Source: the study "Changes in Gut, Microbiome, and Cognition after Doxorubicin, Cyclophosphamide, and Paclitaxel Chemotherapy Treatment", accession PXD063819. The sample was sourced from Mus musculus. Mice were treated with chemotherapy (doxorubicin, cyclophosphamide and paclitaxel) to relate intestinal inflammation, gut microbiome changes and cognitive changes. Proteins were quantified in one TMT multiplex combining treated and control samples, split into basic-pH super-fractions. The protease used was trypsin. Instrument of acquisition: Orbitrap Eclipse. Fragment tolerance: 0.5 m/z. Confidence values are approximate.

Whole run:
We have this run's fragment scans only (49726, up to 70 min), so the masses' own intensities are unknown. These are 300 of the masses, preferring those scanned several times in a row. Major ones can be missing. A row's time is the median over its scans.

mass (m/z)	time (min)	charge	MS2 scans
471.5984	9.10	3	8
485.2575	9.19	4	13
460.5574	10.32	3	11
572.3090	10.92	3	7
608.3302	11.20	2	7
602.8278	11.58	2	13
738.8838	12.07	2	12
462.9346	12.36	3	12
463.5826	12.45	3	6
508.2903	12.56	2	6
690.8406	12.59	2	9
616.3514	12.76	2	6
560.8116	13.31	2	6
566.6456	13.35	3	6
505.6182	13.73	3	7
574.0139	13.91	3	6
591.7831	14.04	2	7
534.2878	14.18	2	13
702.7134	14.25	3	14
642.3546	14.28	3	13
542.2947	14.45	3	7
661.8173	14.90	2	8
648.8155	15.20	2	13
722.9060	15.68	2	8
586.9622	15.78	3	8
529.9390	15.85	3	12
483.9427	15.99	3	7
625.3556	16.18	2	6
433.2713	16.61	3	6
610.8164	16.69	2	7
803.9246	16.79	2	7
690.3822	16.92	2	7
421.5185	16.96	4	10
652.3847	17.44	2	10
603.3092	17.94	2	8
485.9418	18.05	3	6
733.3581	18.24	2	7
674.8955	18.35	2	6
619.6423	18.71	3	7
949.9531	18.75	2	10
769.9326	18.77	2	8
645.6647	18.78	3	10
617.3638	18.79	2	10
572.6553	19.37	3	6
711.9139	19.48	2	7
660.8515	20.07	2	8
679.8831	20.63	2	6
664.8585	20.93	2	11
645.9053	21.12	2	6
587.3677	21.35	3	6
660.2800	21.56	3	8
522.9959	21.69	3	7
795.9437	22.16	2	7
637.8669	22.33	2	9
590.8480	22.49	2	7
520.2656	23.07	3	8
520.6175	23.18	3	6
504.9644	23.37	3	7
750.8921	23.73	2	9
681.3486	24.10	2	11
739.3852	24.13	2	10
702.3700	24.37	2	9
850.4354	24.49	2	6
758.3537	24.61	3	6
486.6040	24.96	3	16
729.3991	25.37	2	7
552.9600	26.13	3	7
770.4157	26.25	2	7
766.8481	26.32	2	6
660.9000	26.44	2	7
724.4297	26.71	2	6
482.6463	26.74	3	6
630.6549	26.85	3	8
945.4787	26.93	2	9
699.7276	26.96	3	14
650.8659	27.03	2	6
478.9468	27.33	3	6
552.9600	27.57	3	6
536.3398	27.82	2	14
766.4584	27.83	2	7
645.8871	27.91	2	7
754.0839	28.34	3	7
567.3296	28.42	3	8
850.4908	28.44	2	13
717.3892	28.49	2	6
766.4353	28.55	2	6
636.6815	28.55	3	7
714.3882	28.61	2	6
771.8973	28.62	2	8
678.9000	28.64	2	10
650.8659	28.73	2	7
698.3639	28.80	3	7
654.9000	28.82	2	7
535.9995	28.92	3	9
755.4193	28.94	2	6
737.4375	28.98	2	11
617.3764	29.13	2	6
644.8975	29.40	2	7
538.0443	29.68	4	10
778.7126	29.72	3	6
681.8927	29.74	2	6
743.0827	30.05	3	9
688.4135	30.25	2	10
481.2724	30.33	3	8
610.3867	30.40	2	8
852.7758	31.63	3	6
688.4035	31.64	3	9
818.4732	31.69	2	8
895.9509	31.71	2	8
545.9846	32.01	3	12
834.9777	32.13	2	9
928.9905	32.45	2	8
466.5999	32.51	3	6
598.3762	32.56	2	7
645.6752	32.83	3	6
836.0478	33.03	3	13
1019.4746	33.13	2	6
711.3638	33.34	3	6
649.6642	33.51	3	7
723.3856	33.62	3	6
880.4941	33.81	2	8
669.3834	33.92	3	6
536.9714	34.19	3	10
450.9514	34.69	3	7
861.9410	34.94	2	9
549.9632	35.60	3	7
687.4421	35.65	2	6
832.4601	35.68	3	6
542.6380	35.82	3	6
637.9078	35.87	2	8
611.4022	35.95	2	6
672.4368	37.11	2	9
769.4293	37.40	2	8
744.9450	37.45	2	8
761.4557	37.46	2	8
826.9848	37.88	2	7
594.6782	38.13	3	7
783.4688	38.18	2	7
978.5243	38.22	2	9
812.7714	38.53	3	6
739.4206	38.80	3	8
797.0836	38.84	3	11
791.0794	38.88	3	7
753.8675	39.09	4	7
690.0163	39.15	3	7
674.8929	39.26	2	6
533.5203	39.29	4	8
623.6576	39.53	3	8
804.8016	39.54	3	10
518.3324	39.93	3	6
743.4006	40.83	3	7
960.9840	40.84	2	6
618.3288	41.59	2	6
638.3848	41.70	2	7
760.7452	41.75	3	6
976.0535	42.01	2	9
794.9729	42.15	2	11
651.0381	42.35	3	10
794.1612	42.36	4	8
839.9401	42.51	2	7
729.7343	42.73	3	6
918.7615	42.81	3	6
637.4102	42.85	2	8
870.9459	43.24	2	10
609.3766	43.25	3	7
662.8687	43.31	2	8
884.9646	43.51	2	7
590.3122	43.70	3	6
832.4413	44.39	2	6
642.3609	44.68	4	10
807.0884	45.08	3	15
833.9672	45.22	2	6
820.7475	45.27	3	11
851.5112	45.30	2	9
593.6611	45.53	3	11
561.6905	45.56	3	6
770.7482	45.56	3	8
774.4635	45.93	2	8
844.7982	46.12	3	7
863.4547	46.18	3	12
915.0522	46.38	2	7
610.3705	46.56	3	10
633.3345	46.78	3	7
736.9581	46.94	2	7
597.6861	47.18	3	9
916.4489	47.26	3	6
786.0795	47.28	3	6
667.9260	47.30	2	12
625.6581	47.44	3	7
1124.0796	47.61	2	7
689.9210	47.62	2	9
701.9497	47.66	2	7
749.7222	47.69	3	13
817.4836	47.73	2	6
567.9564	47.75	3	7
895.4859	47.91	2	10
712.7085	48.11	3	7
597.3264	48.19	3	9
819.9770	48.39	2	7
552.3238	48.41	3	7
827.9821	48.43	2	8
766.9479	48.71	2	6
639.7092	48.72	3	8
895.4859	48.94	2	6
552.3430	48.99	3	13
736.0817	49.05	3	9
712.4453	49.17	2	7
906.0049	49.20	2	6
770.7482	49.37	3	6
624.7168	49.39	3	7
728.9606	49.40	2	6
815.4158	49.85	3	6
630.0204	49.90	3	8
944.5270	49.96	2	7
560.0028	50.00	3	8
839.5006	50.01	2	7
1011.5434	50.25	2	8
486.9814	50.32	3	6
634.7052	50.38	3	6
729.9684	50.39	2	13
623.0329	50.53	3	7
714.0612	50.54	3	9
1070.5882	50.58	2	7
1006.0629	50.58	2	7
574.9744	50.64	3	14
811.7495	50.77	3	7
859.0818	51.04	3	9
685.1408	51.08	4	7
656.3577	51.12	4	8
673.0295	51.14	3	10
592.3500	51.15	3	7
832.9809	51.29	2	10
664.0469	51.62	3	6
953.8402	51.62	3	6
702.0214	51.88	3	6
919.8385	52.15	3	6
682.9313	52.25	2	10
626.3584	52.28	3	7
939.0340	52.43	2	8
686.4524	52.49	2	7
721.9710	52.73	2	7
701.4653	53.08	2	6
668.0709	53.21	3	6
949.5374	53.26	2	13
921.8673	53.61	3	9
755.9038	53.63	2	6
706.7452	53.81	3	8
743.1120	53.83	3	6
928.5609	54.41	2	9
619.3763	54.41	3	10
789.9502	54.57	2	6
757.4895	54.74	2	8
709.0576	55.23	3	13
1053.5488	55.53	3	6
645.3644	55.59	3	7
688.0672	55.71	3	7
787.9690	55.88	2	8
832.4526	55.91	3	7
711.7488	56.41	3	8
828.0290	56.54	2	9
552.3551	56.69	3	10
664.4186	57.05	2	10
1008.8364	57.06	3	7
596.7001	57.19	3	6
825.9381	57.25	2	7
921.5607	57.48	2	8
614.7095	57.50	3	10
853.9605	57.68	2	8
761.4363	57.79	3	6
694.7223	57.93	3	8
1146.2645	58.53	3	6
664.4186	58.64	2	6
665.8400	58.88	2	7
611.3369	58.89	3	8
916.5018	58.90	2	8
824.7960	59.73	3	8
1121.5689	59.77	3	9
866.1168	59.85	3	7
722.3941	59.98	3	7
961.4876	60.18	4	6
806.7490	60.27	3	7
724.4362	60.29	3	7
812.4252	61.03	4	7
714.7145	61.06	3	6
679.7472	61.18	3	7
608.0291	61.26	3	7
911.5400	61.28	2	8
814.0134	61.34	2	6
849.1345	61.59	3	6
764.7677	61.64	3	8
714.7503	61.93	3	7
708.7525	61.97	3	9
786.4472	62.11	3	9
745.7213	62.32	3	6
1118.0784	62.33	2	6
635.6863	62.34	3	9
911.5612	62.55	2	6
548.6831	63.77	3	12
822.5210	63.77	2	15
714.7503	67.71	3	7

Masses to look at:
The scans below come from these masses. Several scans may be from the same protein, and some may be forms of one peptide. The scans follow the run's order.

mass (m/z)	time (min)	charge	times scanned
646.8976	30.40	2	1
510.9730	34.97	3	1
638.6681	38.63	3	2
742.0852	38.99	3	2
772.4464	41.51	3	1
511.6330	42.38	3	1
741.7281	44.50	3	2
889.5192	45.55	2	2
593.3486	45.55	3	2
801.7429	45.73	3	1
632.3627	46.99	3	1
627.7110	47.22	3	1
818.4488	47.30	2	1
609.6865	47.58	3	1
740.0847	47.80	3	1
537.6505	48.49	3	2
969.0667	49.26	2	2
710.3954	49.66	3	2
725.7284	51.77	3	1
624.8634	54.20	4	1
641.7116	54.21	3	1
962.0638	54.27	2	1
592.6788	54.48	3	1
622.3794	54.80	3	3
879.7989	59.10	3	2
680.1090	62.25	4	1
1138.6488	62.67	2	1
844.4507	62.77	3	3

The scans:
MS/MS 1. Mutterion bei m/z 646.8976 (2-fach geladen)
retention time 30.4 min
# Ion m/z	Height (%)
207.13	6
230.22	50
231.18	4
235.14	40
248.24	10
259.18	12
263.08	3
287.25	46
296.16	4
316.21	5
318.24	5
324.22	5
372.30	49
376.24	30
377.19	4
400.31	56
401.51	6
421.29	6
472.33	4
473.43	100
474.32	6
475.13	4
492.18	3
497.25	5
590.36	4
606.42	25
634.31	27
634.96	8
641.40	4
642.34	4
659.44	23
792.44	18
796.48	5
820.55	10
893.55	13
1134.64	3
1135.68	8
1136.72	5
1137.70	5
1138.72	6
ID: [+229.1629]-GLPHWPK[+229.1629] (high, 99%)
Fragment ions: a1 (259.18); b1 (287.25); a2 (372.30); y1 (376.24); y1 M+1 (377.19); b2 (400.31); b2 M+1 (401.51); y2 (473.43); y2 M+1 (474.32); b3 (497.25); a4 (606.42); b4 (634.31); y3-H2O (641.40); y3 (659.44); a5 (792.44); y4 (796.48); b5 (820.55); y5 (893.55)

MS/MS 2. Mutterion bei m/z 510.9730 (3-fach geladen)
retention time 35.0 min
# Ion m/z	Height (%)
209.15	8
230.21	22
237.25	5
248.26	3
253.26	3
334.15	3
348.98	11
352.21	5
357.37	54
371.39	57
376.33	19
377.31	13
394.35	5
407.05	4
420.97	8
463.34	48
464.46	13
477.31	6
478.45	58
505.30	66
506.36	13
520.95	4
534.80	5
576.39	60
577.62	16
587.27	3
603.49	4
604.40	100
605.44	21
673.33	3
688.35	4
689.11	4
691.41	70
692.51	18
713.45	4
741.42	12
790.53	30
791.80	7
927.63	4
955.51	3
ID: [+229.1629]-FQVHVDISK[+229.1629] (high, 99%)
Fragment ions: b4++ (371.39); y1 (376.33); b5++ (420.97); y2 (463.34); a2 (477.31); b6++ (478.45); b7++ (534.80); y3 (576.39); b3-NH3 (587.27); b3 (604.40); b3 M+1 (605.44); y4 (691.41); y4 M+1 (692.51); b4 (741.42); y5 (790.53); y6 (927.63); b6 (955.51)

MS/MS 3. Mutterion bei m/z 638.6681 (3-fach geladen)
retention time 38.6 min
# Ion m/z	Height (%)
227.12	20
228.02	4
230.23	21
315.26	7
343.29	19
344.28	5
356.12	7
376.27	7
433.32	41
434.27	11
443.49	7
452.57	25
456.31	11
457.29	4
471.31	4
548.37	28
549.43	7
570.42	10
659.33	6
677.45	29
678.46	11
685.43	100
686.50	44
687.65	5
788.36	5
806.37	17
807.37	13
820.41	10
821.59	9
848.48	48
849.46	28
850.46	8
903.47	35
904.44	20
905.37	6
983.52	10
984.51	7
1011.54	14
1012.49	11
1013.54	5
ID: [+229.1629]-IINDYYPEEDGK[+229.1629] (high, 99%)
Fragment ions: a1 (315.26); b1 (343.29); y1 (376.27); y2 (433.32); y2 M+1 (434.27); y6++ (452.57); b2 (456.31); b2 M+1 (457.29); y3 (548.37); y3 M+1 (549.43); b3 (570.42); y4-H2O (659.33); y4 (677.45); y4 M+1 (678.46); b4 (685.43); b4 M+1 (686.50); y5-H2O (788.36); y5 (806.37); b5 (848.48); b5 M+1 (849.46); y6 (903.47); y6 M+1 (904.44); b6 (1011.54); b6 M+1 (1012.49)

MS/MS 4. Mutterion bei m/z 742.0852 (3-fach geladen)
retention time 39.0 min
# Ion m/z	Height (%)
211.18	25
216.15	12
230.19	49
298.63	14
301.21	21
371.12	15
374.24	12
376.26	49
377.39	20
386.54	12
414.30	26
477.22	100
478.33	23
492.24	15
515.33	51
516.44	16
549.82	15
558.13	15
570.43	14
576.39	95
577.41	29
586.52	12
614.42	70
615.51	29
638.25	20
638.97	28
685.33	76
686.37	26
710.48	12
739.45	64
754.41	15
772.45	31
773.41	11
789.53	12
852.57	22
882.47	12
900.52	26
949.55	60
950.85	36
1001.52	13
ID: [+229.1629]-AITVASQTNC[+57.0215]PLYVTK[+229.1629] (high, 99%)
Fragment ions: b1 (301.21); y1 (376.26); b2 (414.30); y2 (477.22); y2 M+1 (478.33); b8-H2O++ (492.24); b3 (515.33); b3 M+1 (516.44); y3 (576.39); y3 M+1 (577.41); b4 (614.42); b4 M+1 (615.51); b10++ (638.25); b5 (685.33); b5 M+1 (686.37); y4 (739.45); b6-H2O (754.41); b6 (772.45); b6 M+1 (773.41); y5 (852.57); b7-H2O (882.47); b7 (900.52); y6 (949.55); b8 (1001.52)

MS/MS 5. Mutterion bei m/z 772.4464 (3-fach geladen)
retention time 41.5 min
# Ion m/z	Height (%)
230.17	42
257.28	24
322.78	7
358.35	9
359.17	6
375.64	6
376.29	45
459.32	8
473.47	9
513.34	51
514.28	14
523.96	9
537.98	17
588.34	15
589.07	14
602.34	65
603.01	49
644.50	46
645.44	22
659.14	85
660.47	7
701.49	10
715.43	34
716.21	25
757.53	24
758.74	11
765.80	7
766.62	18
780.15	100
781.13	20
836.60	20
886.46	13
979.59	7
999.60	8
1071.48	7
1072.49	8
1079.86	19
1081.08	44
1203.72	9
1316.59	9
ID: [+229.1629]-QK[+229.1629]TEEELLEIMHK[+229.1629] (high, 99%)
Fragment ions: y2++ (257.28); y3++ (322.78); y1 (376.29); b4++ (473.47); y2 (513.34); y2 M+1 (514.28); b5++ (537.98); b6++ (602.34); y3 (644.50); y3 M+1 (645.44); b7++ (659.14); b2 or b8++ (715.43); y4 (757.53); parent-H2O+++ (766.62); b9++ (780.15); b10++ (836.60); y5 (886.46); y12++ (979.59); y6 (999.60); b6 (1203.72); b7 (1316.59)

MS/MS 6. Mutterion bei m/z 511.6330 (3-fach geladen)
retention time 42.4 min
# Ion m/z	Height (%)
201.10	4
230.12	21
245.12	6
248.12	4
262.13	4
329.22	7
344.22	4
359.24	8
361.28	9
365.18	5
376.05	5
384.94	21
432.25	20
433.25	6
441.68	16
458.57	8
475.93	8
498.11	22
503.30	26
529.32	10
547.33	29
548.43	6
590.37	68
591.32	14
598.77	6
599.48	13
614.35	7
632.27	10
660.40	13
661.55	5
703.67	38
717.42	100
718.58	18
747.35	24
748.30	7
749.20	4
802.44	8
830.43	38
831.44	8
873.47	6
ID: [+229.1629]-ETSIGILSAAVSR (high, 99%)
Fragment ions: y2-NH3 (245.12); y2 (262.13); y3-NH3 (344.22); b1 (359.24); y3 (361.28); y4 (432.25); y4 M+1 (433.25); y5 (503.30); b3-H2O (529.32); b3 (547.33); b3 M+1 (548.43); y6 (590.37); y6 M+1 (591.32); b4 (660.40); b4 M+1 (661.55); b5 (717.42); b5 M+1 (718.58); b6 (830.43); b6 M+1 (831.44); y9 (873.47)

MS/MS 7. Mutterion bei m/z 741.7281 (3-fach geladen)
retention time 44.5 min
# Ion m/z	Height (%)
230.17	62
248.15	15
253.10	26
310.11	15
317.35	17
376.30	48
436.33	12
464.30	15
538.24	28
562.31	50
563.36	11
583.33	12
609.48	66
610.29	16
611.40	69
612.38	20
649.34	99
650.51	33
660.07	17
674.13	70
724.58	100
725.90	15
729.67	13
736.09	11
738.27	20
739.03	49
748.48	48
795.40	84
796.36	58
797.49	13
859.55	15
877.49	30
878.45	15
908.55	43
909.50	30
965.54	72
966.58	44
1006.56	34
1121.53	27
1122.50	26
ID: [+229.1629]-SFFIALGHDEEVSGEK[+229.1629] (high, 99%)
Fragment ions: y2++ (253.10); b1 (317.35); y1 (376.30); a2 (436.33); b2 (464.30); y3 (562.31); y3 M+1 (563.36); a3 (583.33); b9++ (609.48); b3 (611.40); b3 M+1 (612.38); y4 (649.34); y4 M+1 (650.51); b10++ (674.13); b4 (724.58); b11-H2O++ (729.67); parent-H2O+++ (736.09); b11++ (738.27); y5 (748.48); b5 (795.40); y6-H2O (859.55); y6 (877.49); y6 M+1 (878.45); b6 (908.55); b6 M+1 (909.50); b7 (965.54); b7 M+1 (966.58); y7 (1006.56); y8 (1121.53)

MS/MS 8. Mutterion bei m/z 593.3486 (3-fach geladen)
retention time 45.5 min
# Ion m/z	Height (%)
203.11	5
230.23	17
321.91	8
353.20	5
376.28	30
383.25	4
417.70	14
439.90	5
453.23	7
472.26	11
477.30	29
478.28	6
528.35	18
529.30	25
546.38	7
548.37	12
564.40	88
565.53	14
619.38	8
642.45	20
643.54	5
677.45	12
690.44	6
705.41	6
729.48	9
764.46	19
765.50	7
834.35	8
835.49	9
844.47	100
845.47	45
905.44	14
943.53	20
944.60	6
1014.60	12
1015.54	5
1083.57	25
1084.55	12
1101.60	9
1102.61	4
ID: [+229.1629]-LEGLSDVASISTK[+229.1629] (high, 99%)
Fragment ions: b4++ (321.91); y1 (376.28); b2 (472.26); y2 (477.30); y2 M+1 (478.28); b3 (529.30); y3-H2O (546.38); y3 (564.40); y3 M+1 (565.53); b4 (642.45); b4 M+1 (643.54); y4 (677.45); b5 (729.48); y5 (764.46); y5 M+1 (765.50); y6 (835.49); b6 (844.47); b6 M+1 (845.47); b7 (943.53); b7 M+1 (944.60); b8 (1014.60); b8 M+1 (1015.54); b9-H2O (1083.57); b9-H2O M+1 (1084.55); b9 (1101.60); b9 M+1 (1102.61)

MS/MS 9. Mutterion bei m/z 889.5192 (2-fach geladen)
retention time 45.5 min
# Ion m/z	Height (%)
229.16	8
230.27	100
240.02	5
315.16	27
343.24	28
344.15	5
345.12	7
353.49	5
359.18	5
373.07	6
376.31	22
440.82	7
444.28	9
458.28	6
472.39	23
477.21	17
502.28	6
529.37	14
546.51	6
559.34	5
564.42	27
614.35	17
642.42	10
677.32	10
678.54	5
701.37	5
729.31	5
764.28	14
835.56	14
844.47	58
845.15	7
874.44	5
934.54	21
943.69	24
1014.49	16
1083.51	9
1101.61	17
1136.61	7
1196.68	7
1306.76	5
Same neutral mass as scan 8, in a different charge state and at about the same time. Shared peaks include scan 8's b8, b9, y1, y2, y3, y4, y5 and y6.
ID: [+229.1629]-LEGLSDVASISTK[+229.1629] (high, 99%)
Fragment ions: a1 (315.16); b1 (343.24); y1-NH3 (359.18); y1 (376.31); a2 (444.28); b2 (472.39); y2 (477.21); b3 (529.37); y3 (564.42); a4 (614.35); b4 (642.42); y4 (677.32); a5 (701.37); b5 (729.31); y5 (764.28); y6 (835.56); b6 (844.47); y7 (934.54); b7 (943.69); b8 (1014.49); b9-H2O (1083.51); b9 (1101.61); y9 (1136.61); b10-H2O (1196.68); y11 (1306.76)

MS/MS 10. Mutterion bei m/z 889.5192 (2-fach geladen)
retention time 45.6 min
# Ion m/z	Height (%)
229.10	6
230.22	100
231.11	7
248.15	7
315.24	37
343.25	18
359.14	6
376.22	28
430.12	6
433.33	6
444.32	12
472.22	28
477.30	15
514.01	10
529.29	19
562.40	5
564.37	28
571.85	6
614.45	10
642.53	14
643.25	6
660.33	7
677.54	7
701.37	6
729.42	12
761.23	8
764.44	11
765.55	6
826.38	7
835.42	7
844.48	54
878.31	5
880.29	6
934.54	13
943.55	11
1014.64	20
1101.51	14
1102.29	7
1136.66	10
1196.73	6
The same precursor as scan 9 and at about the same time. Shared peaks include scan 9's y1, y2, y3, y4, y5, y6, y7 and y9.
ID: [+229.1629]-LEGLSDVASISTK[+229.1629] (high, 99%)
Fragment ions: a1 (315.24); b1 (343.25); y1-NH3 (359.14); y1 (376.22); a2 (444.32); b2 (472.22); y2 (477.30); b3 (529.29); y3 (564.37); a4 (614.45); b4 (642.53); y4-NH3 (660.33); y4 (677.54); a5 (701.37); b5 (729.42); y5 (764.44); y5 M+1 (765.55); b6-H2O (826.38); y6 (835.42); b6 (844.48); y7 (934.54); b7 (943.55); b8 (1014.64); b9 (1101.51); y9 (1136.66); b10-H2O (1196.73)

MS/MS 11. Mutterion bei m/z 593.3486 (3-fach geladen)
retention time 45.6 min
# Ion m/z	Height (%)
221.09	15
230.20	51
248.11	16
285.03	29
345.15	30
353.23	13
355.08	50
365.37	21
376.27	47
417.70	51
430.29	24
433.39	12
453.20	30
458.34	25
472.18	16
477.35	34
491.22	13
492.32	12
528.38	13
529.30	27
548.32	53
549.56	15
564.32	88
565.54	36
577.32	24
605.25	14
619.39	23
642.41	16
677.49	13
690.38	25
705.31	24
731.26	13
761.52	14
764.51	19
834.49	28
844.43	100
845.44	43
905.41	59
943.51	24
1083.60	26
The same precursor as scan 8 and at about the same time. Shared peaks include scan 8's b4, b6, b7, y1, y2, y3, y4 and y5.
ID: [+229.1629]-LEGLSDVASISTK[+229.1629] (high, 99%)
Fragment ions: b5++ (365.37); y1 (376.27); b2 or b7++ (472.18); y2 (477.35); b3 (529.30); y3 (564.32); b4 (642.41); y4 (677.49); y5 (764.51); b6 (844.43); b6 M+1 (845.44); b7 (943.51); b9-H2O (1083.60)

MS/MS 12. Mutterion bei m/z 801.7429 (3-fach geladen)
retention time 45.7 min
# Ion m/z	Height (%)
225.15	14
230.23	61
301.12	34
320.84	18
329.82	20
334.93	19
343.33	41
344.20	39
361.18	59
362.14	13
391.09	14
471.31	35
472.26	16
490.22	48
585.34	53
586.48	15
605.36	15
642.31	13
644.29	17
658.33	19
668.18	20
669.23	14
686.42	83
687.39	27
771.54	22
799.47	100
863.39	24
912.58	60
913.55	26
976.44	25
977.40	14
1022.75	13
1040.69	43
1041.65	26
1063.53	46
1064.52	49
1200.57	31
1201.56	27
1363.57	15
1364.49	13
ID: [+229.1629]-LQNTLIQYHSIEEDEWR (high, 99%)
Fragment ions: b1 (343.33); y2 (361.18); y2 M+1 (362.14); b2 (471.31); y3 (490.22); b3 (585.34); b3 M+1 (586.48); y4 (605.36); a4 (658.33); b4 (686.42); b4 M+1 (687.39); b5 (799.47); y6 (863.39); b6 (912.58); b6 M+1 (913.55); y7 (976.44); y7 M+1 (977.40); b7 (1040.69); b7 M+1 (1041.65); y8 (1063.53); y9 (1200.57); y9 M+1 (1201.56); y10 (1363.57); y10 M+1 (1364.49)

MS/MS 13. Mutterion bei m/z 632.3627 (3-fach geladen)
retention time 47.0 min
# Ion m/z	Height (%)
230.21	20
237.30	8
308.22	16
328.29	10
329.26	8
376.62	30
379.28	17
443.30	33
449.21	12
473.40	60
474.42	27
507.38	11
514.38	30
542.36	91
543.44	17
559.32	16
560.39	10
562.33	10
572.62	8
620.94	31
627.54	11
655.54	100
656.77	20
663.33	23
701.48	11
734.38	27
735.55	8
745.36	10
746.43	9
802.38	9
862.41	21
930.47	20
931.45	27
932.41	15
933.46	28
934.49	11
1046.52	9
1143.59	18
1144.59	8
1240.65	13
ID: [+229.1629]-VNVIPPLAQATINC[+57.0215]R (high, 99%)
Fragment ions: b4++ (328.29); b2 (443.30); y3 (449.21); a3 (514.38); b3 (542.36); b3 M+1 (543.44); y4 (562.33); y10++ or b9-H2O++ (572.62); y11++ (620.94); b4 (655.54); y5 (663.33); y6 (734.38); y6 M+1 (735.55); y7 (862.41); y8 (933.46); y8 M+1 (934.49); y9 (1046.52); y10 (1143.59); y10 M+1 (1144.59); y11 (1240.65)

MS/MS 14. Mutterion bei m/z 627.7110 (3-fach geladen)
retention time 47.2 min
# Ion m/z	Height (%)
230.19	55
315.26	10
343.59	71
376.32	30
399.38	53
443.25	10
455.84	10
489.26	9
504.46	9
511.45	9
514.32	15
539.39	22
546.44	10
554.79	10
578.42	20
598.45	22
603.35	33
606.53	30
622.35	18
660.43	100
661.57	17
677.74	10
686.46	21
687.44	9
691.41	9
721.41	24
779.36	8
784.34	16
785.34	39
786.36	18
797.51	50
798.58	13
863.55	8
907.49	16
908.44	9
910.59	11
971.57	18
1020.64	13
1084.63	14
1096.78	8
ID: [+229.1629]-LPVM[+15.9949]VWIHGGGLK[+229.1629] (high, 99%)
Fragment ions: a1 (315.26); y1 (376.32); y6++ (399.38); y7++ (455.84); y2 (489.26); a3 (511.45); b3 (539.39); y3 (546.44); y9++ (598.45); y4 (603.35); y5 (660.43); y5 M+1 (661.57); b4 (686.46); b4 M+1 (687.44); y11++ (721.41); b5 (785.34); b5 M+1 (786.36); y6 (797.51); y6 M+1 (798.58); y7 (910.59); b6 (971.57); b7 (1084.63); y8 (1096.78)

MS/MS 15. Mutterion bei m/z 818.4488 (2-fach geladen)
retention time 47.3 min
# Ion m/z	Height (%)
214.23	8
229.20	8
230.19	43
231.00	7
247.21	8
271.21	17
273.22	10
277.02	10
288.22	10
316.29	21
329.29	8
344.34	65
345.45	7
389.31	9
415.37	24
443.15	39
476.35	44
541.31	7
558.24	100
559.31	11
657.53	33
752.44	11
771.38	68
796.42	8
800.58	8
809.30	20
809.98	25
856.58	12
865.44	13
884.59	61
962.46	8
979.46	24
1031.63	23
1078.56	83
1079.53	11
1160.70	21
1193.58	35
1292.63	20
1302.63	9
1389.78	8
ID: [+229.1629]-NVDVNLFESTIR (high, 99%)
Fragment ions: y2-NH3 (271.21); y2 (288.22); a1 (316.29); b1 (344.34); y3 (389.31); a2 (415.37); b2 (443.15); y4 (476.35); b3-NH3 (541.31); b3 (558.24); b3 M+1 (559.31); b4 (657.53); y6 (752.44); b5 (771.38); parent-H2O++ (809.30); y7 (865.44); b6 (884.59); y8-NH3 (962.46); y8 (979.46); b7 (1031.63); y9 (1078.56); y9 M+1 (1079.53); b8 (1160.70); y10 (1193.58); y11 (1292.63)

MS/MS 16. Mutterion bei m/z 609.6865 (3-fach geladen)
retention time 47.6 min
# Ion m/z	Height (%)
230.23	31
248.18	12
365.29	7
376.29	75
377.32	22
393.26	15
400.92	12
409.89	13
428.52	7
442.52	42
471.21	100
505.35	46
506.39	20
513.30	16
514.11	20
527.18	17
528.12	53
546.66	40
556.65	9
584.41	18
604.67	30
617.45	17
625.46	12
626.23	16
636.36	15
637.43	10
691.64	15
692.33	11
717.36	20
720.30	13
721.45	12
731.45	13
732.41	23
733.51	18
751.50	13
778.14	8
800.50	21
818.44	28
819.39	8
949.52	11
ID: [+229.1629]-TTTALTMFNAGIK[+229.1629] (high, 99%)
Fragment ions: y1 (376.29); y1 M+1 (377.32); b6-H2O++ (400.92); b6++ (409.89); a3 or y7++ (505.35); y3 (546.66); y4 (617.45); b5 (717.36); y5 (731.45); b6-H2O (800.50); b6 (818.44); b6 M+1 (819.39); b7 (949.52)

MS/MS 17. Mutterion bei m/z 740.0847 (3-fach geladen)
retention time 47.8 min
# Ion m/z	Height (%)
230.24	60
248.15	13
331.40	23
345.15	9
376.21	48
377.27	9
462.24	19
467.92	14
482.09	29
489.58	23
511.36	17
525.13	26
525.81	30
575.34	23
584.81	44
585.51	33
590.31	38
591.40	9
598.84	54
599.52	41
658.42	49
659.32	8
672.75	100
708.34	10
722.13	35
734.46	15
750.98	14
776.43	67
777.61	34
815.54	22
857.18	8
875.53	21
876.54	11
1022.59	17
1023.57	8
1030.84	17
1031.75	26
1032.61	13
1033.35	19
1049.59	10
ID: [+229.1629]-DK[+229.1629]MESFFVGETLK[+229.1629] (high, 99%)
Fragment ions: b1 (345.15); y1 (376.21); y1 M+1 (377.27); y8++ (585.51); y3 (590.31); y3 M+1 (591.40); b6++ (598.84); b7++ (672.75); b8++ (722.13); y5 (776.43); y5 M+1 (777.61); y6 (875.53); y6 M+1 (876.54); y7 (1022.59); y7 M+1 (1023.57); b5 (1049.59)

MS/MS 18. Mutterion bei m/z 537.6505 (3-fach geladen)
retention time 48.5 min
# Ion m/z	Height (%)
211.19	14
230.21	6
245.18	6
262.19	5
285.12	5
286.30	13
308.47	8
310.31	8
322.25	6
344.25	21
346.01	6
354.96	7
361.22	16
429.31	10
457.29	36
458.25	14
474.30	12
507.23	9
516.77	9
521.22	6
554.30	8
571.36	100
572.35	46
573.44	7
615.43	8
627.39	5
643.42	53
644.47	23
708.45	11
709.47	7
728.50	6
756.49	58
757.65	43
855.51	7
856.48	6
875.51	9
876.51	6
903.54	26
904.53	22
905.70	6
ID: [+229.1629]-NLWLFHPIVSR (high, 99%)
Fragment ions: y2-NH3 (245.18); y2 (262.19); y5++ (286.30); b3++ (322.25); b1 (344.25); y6++ (354.96); y3 (361.22); a2 (429.31); b2 (457.29); b2 M+1 (458.25); y4 (474.30); y5-NH3 (554.30); y5 (571.36); y5 M+1 (572.35); a3 (615.43); b3 (643.42); b3 M+1 (644.47); y6 (708.45); y6 M+1 (709.47); a4 (728.50); b4 (756.49); y7 (855.51); b5 (903.54)

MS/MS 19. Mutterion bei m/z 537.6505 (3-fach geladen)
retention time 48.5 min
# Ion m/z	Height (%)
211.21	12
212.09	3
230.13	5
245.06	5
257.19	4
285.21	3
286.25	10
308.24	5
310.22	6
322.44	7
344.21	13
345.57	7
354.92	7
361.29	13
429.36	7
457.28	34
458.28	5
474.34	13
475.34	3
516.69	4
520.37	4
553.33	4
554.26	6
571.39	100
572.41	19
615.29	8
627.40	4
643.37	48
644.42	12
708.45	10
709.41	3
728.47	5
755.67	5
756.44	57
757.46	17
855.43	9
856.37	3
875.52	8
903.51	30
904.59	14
Same precursor as scan 18 and at about the same time. Recurring here: that scan's b5, y3, y4, y5, y5++, y6, y6++ and y7.
ID: [+229.1629]-NLWLFHPIVSR (high, 99%)
Fragment ions: y5++ (286.25); b1 (344.21); y6++ (354.92); y3 (361.29); a2 (429.36); b2 (457.28); b2 M+1 (458.28); y4 (474.34); y4 M+1 (475.34); y5-H2O (553.33); y5 (571.39); y5 M+1 (572.41); a3 (615.29); b3 (643.37); b3 M+1 (644.42); y6 (708.45); y6 M+1 (709.41); a4 (728.47); b4 (756.44); b4 M+1 (757.46); y7 (855.43); y7 M+1 (856.37); b5 (903.51); b5 M+1 (904.59)

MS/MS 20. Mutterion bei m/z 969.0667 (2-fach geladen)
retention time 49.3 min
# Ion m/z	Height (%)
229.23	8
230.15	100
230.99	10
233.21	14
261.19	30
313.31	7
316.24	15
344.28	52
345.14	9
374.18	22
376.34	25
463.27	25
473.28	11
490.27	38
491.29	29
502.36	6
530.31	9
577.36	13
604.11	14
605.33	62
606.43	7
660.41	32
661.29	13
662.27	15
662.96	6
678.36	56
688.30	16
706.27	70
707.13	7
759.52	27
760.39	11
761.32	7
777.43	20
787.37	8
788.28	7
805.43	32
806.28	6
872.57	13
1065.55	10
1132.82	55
ID: [+229.1629]-NFNTVPYIVGINK[+229.1629] (high, 99%)
Fragment ions: a1 (316.24); b1 (344.28); y1 (376.34); a2 (463.27); b2-H2O or y2-NH3 (473.28); y2 (490.27); b2 (491.29); a3 (577.36); b3 (605.33); b3 M+1 (606.43); y4 (660.41); y4 M+1 (661.29); a4 (678.36); b4-H2O (688.30); b4 (706.27); b4 M+1 (707.13); y5 (759.52); y5 M+1 (760.39); a5 (777.43); b5-H2O (787.37); b5 (805.43); b5 M+1 (806.28); y6 (872.57); b7 (1065.55); y8 (1132.82)

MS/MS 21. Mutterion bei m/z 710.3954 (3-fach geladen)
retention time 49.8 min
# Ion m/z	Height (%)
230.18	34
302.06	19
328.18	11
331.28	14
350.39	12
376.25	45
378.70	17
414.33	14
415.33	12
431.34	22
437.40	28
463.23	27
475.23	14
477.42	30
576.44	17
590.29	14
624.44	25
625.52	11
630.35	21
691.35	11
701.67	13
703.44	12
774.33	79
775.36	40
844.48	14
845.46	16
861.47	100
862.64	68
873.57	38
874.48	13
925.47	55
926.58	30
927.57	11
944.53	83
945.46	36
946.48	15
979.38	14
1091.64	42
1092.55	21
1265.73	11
ID: [+229.1629]-AISESGVAFIPGM[+15.9949]FTK[+229.1629] (high, 99%)
Fragment ions: y1 (376.25); b2 (414.33); b7++ (437.40); y6++ (463.23); y2 (477.42); y3 (624.44); y3 M+1 (625.52); b4 (630.35); b6 (774.33); b6 M+1 (775.36); a7 (845.46); b7 (873.57); b7 M+1 (874.48); y6 (925.47); y6 M+1 (926.58); b8 (944.53); b8 M+1 (945.46); b9 (1091.64); b9 M+1 (1092.55)

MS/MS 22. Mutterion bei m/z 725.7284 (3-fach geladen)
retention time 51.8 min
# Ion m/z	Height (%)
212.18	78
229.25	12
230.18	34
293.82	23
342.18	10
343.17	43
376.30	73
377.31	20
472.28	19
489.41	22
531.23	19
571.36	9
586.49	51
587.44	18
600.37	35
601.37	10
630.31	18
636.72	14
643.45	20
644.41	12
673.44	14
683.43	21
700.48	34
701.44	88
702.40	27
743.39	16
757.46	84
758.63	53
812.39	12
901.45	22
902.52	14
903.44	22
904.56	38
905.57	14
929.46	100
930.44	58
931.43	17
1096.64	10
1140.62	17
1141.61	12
ID: [+229.1629]-LEQTPMPNMFGGGPLK[+229.1629] (high, 99%)
Fragment ions: y3++ (293.82); b1 (343.17); y1 (376.30); y1 M+1 (377.31); b2 (472.28); y2 (489.41); y3 (586.49); y3 M+1 (587.44); b3 (600.37); b3 M+1 (601.37); b9++ (636.72); y4 (643.45); a4 (673.44); b4-H2O or y5-NH3 (683.43); y5 (700.48); b4 (701.44); b4 M+1 (702.40); y6 (757.46); y6 M+1 (758.63); y7 (904.56); y7 M+1 (905.57); b6 (929.46); b6 M+1 (930.44); b8 (1140.62); b8 M+1 (1141.61)

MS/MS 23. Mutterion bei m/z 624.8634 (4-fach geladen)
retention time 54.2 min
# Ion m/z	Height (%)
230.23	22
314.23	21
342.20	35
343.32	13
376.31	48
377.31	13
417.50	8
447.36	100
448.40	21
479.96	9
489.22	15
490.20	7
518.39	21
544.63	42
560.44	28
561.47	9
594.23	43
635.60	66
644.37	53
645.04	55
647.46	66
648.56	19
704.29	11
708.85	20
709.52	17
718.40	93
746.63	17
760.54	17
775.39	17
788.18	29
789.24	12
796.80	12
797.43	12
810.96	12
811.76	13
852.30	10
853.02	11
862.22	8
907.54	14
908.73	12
ID: [+229.1629]-LK[+229.1629]EEEVTFWTQSLAK[+229.1629] (high, 99%)
Fragment ions: y1 (376.31); y1 M+1 (377.31); y2 (447.36); y2 M+1 (448.40); b4++ (479.96); b5++ (544.63); y3 (560.44); y3 M+1 (561.47); b6++ (594.23); b7-H2O++ (635.60); b7++ (644.37); y4 (647.46); y4 M+1 (648.56); b8++ (718.40); y5 (775.39); b9++ (810.96)

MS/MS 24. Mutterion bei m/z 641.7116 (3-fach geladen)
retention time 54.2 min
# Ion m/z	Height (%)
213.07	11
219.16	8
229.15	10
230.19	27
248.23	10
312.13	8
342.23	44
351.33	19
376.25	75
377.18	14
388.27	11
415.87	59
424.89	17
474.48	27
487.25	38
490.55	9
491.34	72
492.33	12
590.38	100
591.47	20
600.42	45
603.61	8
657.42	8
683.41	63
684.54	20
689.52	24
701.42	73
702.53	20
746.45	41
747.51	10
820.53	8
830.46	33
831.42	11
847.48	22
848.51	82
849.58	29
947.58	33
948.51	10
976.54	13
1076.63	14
ID: [+229.1629]-SAVITFVETGVVDK[+229.1629] (high, 99%)
Fragment ions: b5++ (351.33); y1 (376.25); y1 M+1 (377.18); b2 (388.27); b7++ (474.48); b3 (487.25); y2 (491.34); y2 M+1 (492.33); y3 (590.38); y3 M+1 (591.47); b4 (600.42); y9-NH3++ (603.61); b5-H2O (683.41); b5-H2O M+1 (684.54); y4 (689.52); b5 (701.42); b5 M+1 (702.53); y5 (746.45); y5 M+1 (747.51); a6 (820.53); b6-H2O or y6-NH3 (830.46); y6 (847.48); b6 (848.51); b6 M+1 (849.58); b7 (947.58); b7 M+1 (948.51); y7 (976.54); b8 (1076.63)

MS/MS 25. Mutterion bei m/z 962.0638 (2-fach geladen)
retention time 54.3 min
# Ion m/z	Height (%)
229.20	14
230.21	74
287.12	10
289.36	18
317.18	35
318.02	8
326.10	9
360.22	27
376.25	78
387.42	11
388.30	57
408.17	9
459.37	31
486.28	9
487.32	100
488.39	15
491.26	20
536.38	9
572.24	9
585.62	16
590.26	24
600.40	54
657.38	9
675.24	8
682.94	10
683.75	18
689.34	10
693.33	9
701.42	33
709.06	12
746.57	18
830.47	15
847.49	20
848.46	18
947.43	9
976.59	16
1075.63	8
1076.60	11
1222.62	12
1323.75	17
Same neutral mass as scan 24, in a different charge state and at about the same time. The peaks in common include that scan's b8, y1, y2, y3, y4, y5, y6 and y7.
ID: [+229.1629]-SAVITFVETGVVDK[+229.1629] (high, 99%)
Fragment ions: b1 (317.18); a2 (360.22); y1 (376.25); b2 (388.30); a3 (459.37); b3 (487.32); b3 M+1 (488.39); y2 (491.26); y3 (590.26); b4 (600.40); y4 (689.34); b5 (701.42); y5 (746.57); b6-H2O or y6-NH3 (830.47); y6 (847.49); b6 (848.46); b7 (947.43); y7 (976.59); y8 (1075.63); b8 (1076.60); y9 (1222.62); y10 (1323.75)

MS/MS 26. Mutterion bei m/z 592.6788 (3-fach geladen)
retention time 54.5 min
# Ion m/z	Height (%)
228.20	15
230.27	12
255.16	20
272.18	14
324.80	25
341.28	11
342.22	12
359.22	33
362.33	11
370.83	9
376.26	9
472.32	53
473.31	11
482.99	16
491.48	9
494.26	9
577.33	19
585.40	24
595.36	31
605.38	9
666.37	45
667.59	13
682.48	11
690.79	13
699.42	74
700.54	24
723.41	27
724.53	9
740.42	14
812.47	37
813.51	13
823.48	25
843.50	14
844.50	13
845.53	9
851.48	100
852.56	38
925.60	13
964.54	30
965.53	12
ID: [+229.1629]-YTTAGQLLNIISPR (high, 99%)
Fragment ions: y2-NH3 (255.16); y2 (272.18); y3-NH3 (342.22); y3 (359.22); y4 (472.32); y4 M+1 (473.31); b7++ (482.99); b2 (494.26); b3-H2O (577.33); y5 (585.40); b3 (595.36); b4 (666.37); y6 (699.42); y6 M+1 (700.54); b5 (723.41); b5 M+1 (724.53); y7 (812.47); y7 M+1 (813.51); a6 (823.48); b6 (851.48); b6 M+1 (852.56); y8 (925.60); b7 (964.54); b7 M+1 (965.53)

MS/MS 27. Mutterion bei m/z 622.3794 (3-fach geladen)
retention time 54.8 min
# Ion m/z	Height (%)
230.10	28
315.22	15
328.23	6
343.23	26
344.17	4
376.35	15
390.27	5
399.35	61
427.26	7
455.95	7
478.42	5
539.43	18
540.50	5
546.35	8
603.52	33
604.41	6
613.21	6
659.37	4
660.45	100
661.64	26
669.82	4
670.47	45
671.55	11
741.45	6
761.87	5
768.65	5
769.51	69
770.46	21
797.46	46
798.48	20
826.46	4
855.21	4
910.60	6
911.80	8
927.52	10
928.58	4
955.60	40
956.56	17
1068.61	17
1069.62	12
Relative to scan 14, this peptide measures about 15.99 Da lighter. Shared peaks include scan 14's b3, y1, y3, y5, y6, y6++, y7 and y7++. Shifted by that mass: that scan's b4 to 670.47, b5 to 769.51, b6 to 955.60, b7 to 1068.61.
ID: [+229.1629]-LPVMVWIHGGGLK[+229.1629] (high, 99%)
Fragment ions: a1 (315.22); b1 (343.23); y1 (376.35); y6-H2O++ (390.27); y6++ (399.35); y7++ (455.95); b6++ (478.42); b3 (539.43); b3 M+1 (540.50); y3 (546.35); y4 or b8++ (603.52); y5 (660.45); y5 M+1 (661.64); b4 (670.47); b4 M+1 (671.55); y12++ (761.87); b5 (769.51); b5 M+1 (770.46); y6 (797.46); y6 M+1 (798.48); y7 (910.60); b6 (955.60); b6 M+1 (956.56); b7 (1068.61); b7 M+1 (1069.62)

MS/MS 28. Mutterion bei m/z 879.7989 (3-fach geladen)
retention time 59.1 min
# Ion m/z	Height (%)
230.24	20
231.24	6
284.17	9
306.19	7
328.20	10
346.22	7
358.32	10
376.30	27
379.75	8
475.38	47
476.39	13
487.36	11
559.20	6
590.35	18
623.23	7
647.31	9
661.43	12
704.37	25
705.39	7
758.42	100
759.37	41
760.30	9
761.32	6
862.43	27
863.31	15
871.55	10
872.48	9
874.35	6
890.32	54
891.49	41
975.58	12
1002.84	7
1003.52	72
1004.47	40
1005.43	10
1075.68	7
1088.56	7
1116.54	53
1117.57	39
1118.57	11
ID: [+229.1629]-QEC[+57.0215]GWLLPTM[+15.9949]TGFLPADVK[+229.1629] (high, 99%)
Fragment ions: b1 or y1-H2O (358.32); y1 (376.30); y5++ (379.75); y2 (475.38); y2 M+1 (476.39); b2 (487.36); y3 (590.35); b3 (647.31); y4 (661.43); b4 (704.37); b4 M+1 (705.39); y5 (758.42); y5 M+1 (759.37); a5 (862.43); y6 (871.55); b5 (890.32); a6 (975.58); b6 (1003.52); b6 M+1 (1004.47); y8 (1075.68); a7 (1088.56); b7 (1116.54); b7 M+1 (1117.57)

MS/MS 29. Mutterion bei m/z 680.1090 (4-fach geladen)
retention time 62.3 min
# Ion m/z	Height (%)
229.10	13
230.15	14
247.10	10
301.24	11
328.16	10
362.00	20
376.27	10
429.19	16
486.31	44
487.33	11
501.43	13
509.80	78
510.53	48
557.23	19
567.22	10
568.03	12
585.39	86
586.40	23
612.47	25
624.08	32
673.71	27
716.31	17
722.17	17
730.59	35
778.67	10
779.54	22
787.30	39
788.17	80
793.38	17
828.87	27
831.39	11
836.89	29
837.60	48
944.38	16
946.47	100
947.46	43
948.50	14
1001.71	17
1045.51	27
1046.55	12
ID: [+229.1629]-AQGVMDDVVNNVIDHIRPGPWR (high, 99%)
Fragment ions: b1 (301.24); b2 (429.19); b3 (486.31); b3 M+1 (487.33); y8++ (509.80); b4 (585.39); b4 M+1 (586.40); y5 (612.47); y11++ (673.71); b5 (716.31); y12++ (730.59); y13-H2O++ (778.67); y13++ (787.30); b13++ (793.38); b6 (831.39); y14++ (836.89); y16++ (944.38); b7 (946.47); b7 M+1 (947.46); y17++ (1001.71); b8 (1045.51); b8 M+1 (1046.55)

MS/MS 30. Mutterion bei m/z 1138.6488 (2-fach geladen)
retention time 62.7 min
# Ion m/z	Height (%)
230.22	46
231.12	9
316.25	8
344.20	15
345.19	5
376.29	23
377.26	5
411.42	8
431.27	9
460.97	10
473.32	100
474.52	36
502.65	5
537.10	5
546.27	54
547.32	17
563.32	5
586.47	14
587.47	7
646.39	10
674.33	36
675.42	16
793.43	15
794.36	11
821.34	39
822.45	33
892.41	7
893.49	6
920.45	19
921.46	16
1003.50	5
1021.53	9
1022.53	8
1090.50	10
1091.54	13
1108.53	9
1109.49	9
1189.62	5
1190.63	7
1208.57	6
ID: [+229.1629]-NSDQFVTSVLDGVVLPK[+229.1629] (high, 99%)
Fragment ions: a1 (316.25); b1 (344.20); y1 (376.29); y1 M+1 (377.26); b2 (431.27); y2 (473.32); b3 (546.27); b3 M+1 (547.32); y3 (586.47); y3 M+1 (587.47); a4 (646.39); b4 (674.33); b4 M+1 (675.42); a5 (793.43); b5 (821.34); a6 (892.41); b6 (920.45); b7-H2O (1003.50); b7 (1021.53); b8-H2O (1090.50); b8-NH3 (1091.54); b8 (1108.53); b9-H2O (1189.62); b9-NH3 (1190.63)

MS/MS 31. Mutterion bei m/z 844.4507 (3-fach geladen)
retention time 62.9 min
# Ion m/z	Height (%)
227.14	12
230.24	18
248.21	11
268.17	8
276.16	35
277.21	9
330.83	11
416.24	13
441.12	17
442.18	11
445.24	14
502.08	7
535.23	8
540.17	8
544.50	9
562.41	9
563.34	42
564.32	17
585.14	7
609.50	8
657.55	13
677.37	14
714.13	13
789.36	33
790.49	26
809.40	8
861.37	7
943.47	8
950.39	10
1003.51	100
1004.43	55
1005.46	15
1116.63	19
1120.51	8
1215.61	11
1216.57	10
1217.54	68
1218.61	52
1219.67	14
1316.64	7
ID: [+229.1629]-SVFPEVDIVVPGIC[+57.0215]IANTDTR (high, 99%)
Fragment ions: y2 (276.16); b4++ (330.83); b2 (416.24); a3 (535.23); b3 (563.34); b3 M+1 (564.32); y11++ (609.50); y6 (677.37); b5 (789.36); y8 (950.39); b7 (1003.51); b7 M+1 (1004.43); b8 (1116.63); y10 (1120.51); b9 (1215.61); b9 M+1 (1216.57); y11 (1217.54); y11 M+1 (1218.61); y12 (1316.64)

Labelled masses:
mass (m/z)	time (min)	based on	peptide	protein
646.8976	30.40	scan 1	[+229.1629]-GLPHWPK[+229.1629]	Ces1f
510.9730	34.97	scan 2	[+229.1629]-FQVHVDISK[+229.1629]	Nmi
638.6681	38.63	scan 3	[+229.1629]-IINDYYPEEDGK[+229.1629]	Eif3b
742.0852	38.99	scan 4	[+229.1629]-AITVASQTNC[+57.0215]PLYVTK[+229.1629]	Dpysl3
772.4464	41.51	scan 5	[+229.1629]-QK[+229.1629]TEEELLEIMHK[+229.1629]	Ces1f
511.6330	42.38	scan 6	[+229.1629]-ETSIGILSAAVSR	Pm20d1
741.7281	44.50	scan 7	[+229.1629]-SFFIALGHDEEVSGEK[+229.1629]	Pm20d1
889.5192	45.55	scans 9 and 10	[+229.1629]-LEGLSDVASISTK[+229.1629]	Stard4
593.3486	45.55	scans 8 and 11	[+229.1629]-LEGLSDVASISTK[+229.1629]	Stard4
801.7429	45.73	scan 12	[+229.1629]-LQNTLIQYHSIEEDEWR	Stard4
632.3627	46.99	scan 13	[+229.1629]-VNVIPPLAQATINC[+57.0215]R	Pm20d1
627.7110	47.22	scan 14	[+229.1629]-LPVM[+15.9949]VWIHGGGLK[+229.1629]	Ces1f
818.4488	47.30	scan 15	[+229.1629]-NVDVNLFESTIR	Man1b1
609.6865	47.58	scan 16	[+229.1629]-TTTALTMFNAGIK[+229.1629]	Pm20d1
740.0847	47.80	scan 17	[+229.1629]-DK[+229.1629]MESFFVGETLK[+229.1629]	Man1b1
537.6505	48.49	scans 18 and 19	[+229.1629]-NLWLFHPIVSR	Pm20d1
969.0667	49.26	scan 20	[+229.1629]-NFNTVPYIVGINK[+229.1629]	Ces1f (or a close relative)
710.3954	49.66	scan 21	[+229.1629]-AISESGVAFIPGM[+15.9949]FTK[+229.1629]	Ces1f
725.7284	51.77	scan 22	[+229.1629]-LEQTPMPNMFGGGPLK[+229.1629]	Pm20d1
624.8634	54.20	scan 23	[+229.1629]-LK[+229.1629]EEEVTFWTQSLAK[+229.1629]	Ces1f
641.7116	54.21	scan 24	[+229.1629]-SAVITFVETGVVDK[+229.1629]	Nmi
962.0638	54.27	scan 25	[+229.1629]-SAVITFVETGVVDK[+229.1629]	Nmi
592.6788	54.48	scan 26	[+229.1629]-YTTAGQLLNIISPR	Stard4
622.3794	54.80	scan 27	[+229.1629]-LPVMVWIHGGGLK[+229.1629]	Ces1f
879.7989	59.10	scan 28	[+229.1629]-QEC[+57.0215]GWLLPTM[+15.9949]TGFLPADVK[+229.1629]	Ces1f
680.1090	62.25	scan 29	[+229.1629]-AQGVMDDVVNNVIDHIRPGPWR	Stard4
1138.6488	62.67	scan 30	[+229.1629]-NSDQFVTSVLDGVVLPK[+229.1629]	Ces1f
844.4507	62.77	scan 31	[+229.1629]-SVFPEVDIVVPGIC[+57.0215]IANTDTR	Pm20d1

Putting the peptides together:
- Scans 1, 5, 14, 20, 21, 23, 27, 28 and 30: 8 peptides of Carboxylesterase 1F (Ces1f, Q91WU0). These scans cover residues 133-145, 243-258, 287-299, 313-329, 339-370, 511-517 and 537-551 of its 561 residues. 1 of the peptides could also come from a close relative.
- Scans 2, 24 and 25: 2 peptides of N-myc-interactor (Nmi, O35309). These scans cover residues 149-157 and 203-216 of its 314 residues.
- Scans 6, 7, 13, 16, 18, 19, 22 and 31: 7 peptides of N-fatty-acyl-amino acid synthase/hydrolase PM20D1 (Pm20d1, Q8C165). These scans cover residues 182-197, 265-293, 313-323, 337-364 and 419-439 of its 503 residues.
- Scans 8, 9, 10, 11, 12, 26 and 29: 4 peptides of StAR-related lipid transfer protein 4 (Stard4, Q80SX0). These scans cover residues 17-46, 71-92 and 117-130 of its 224 residues.
- Scans 15 and 17: 2 peptides of Endoplasmic reticulum mannosyl-oligosaccharide 1,2-alpha-mannosidase (Man1b1, A2AJ15). These scans cover residues 282-293 and 613-625 of its 658 residues.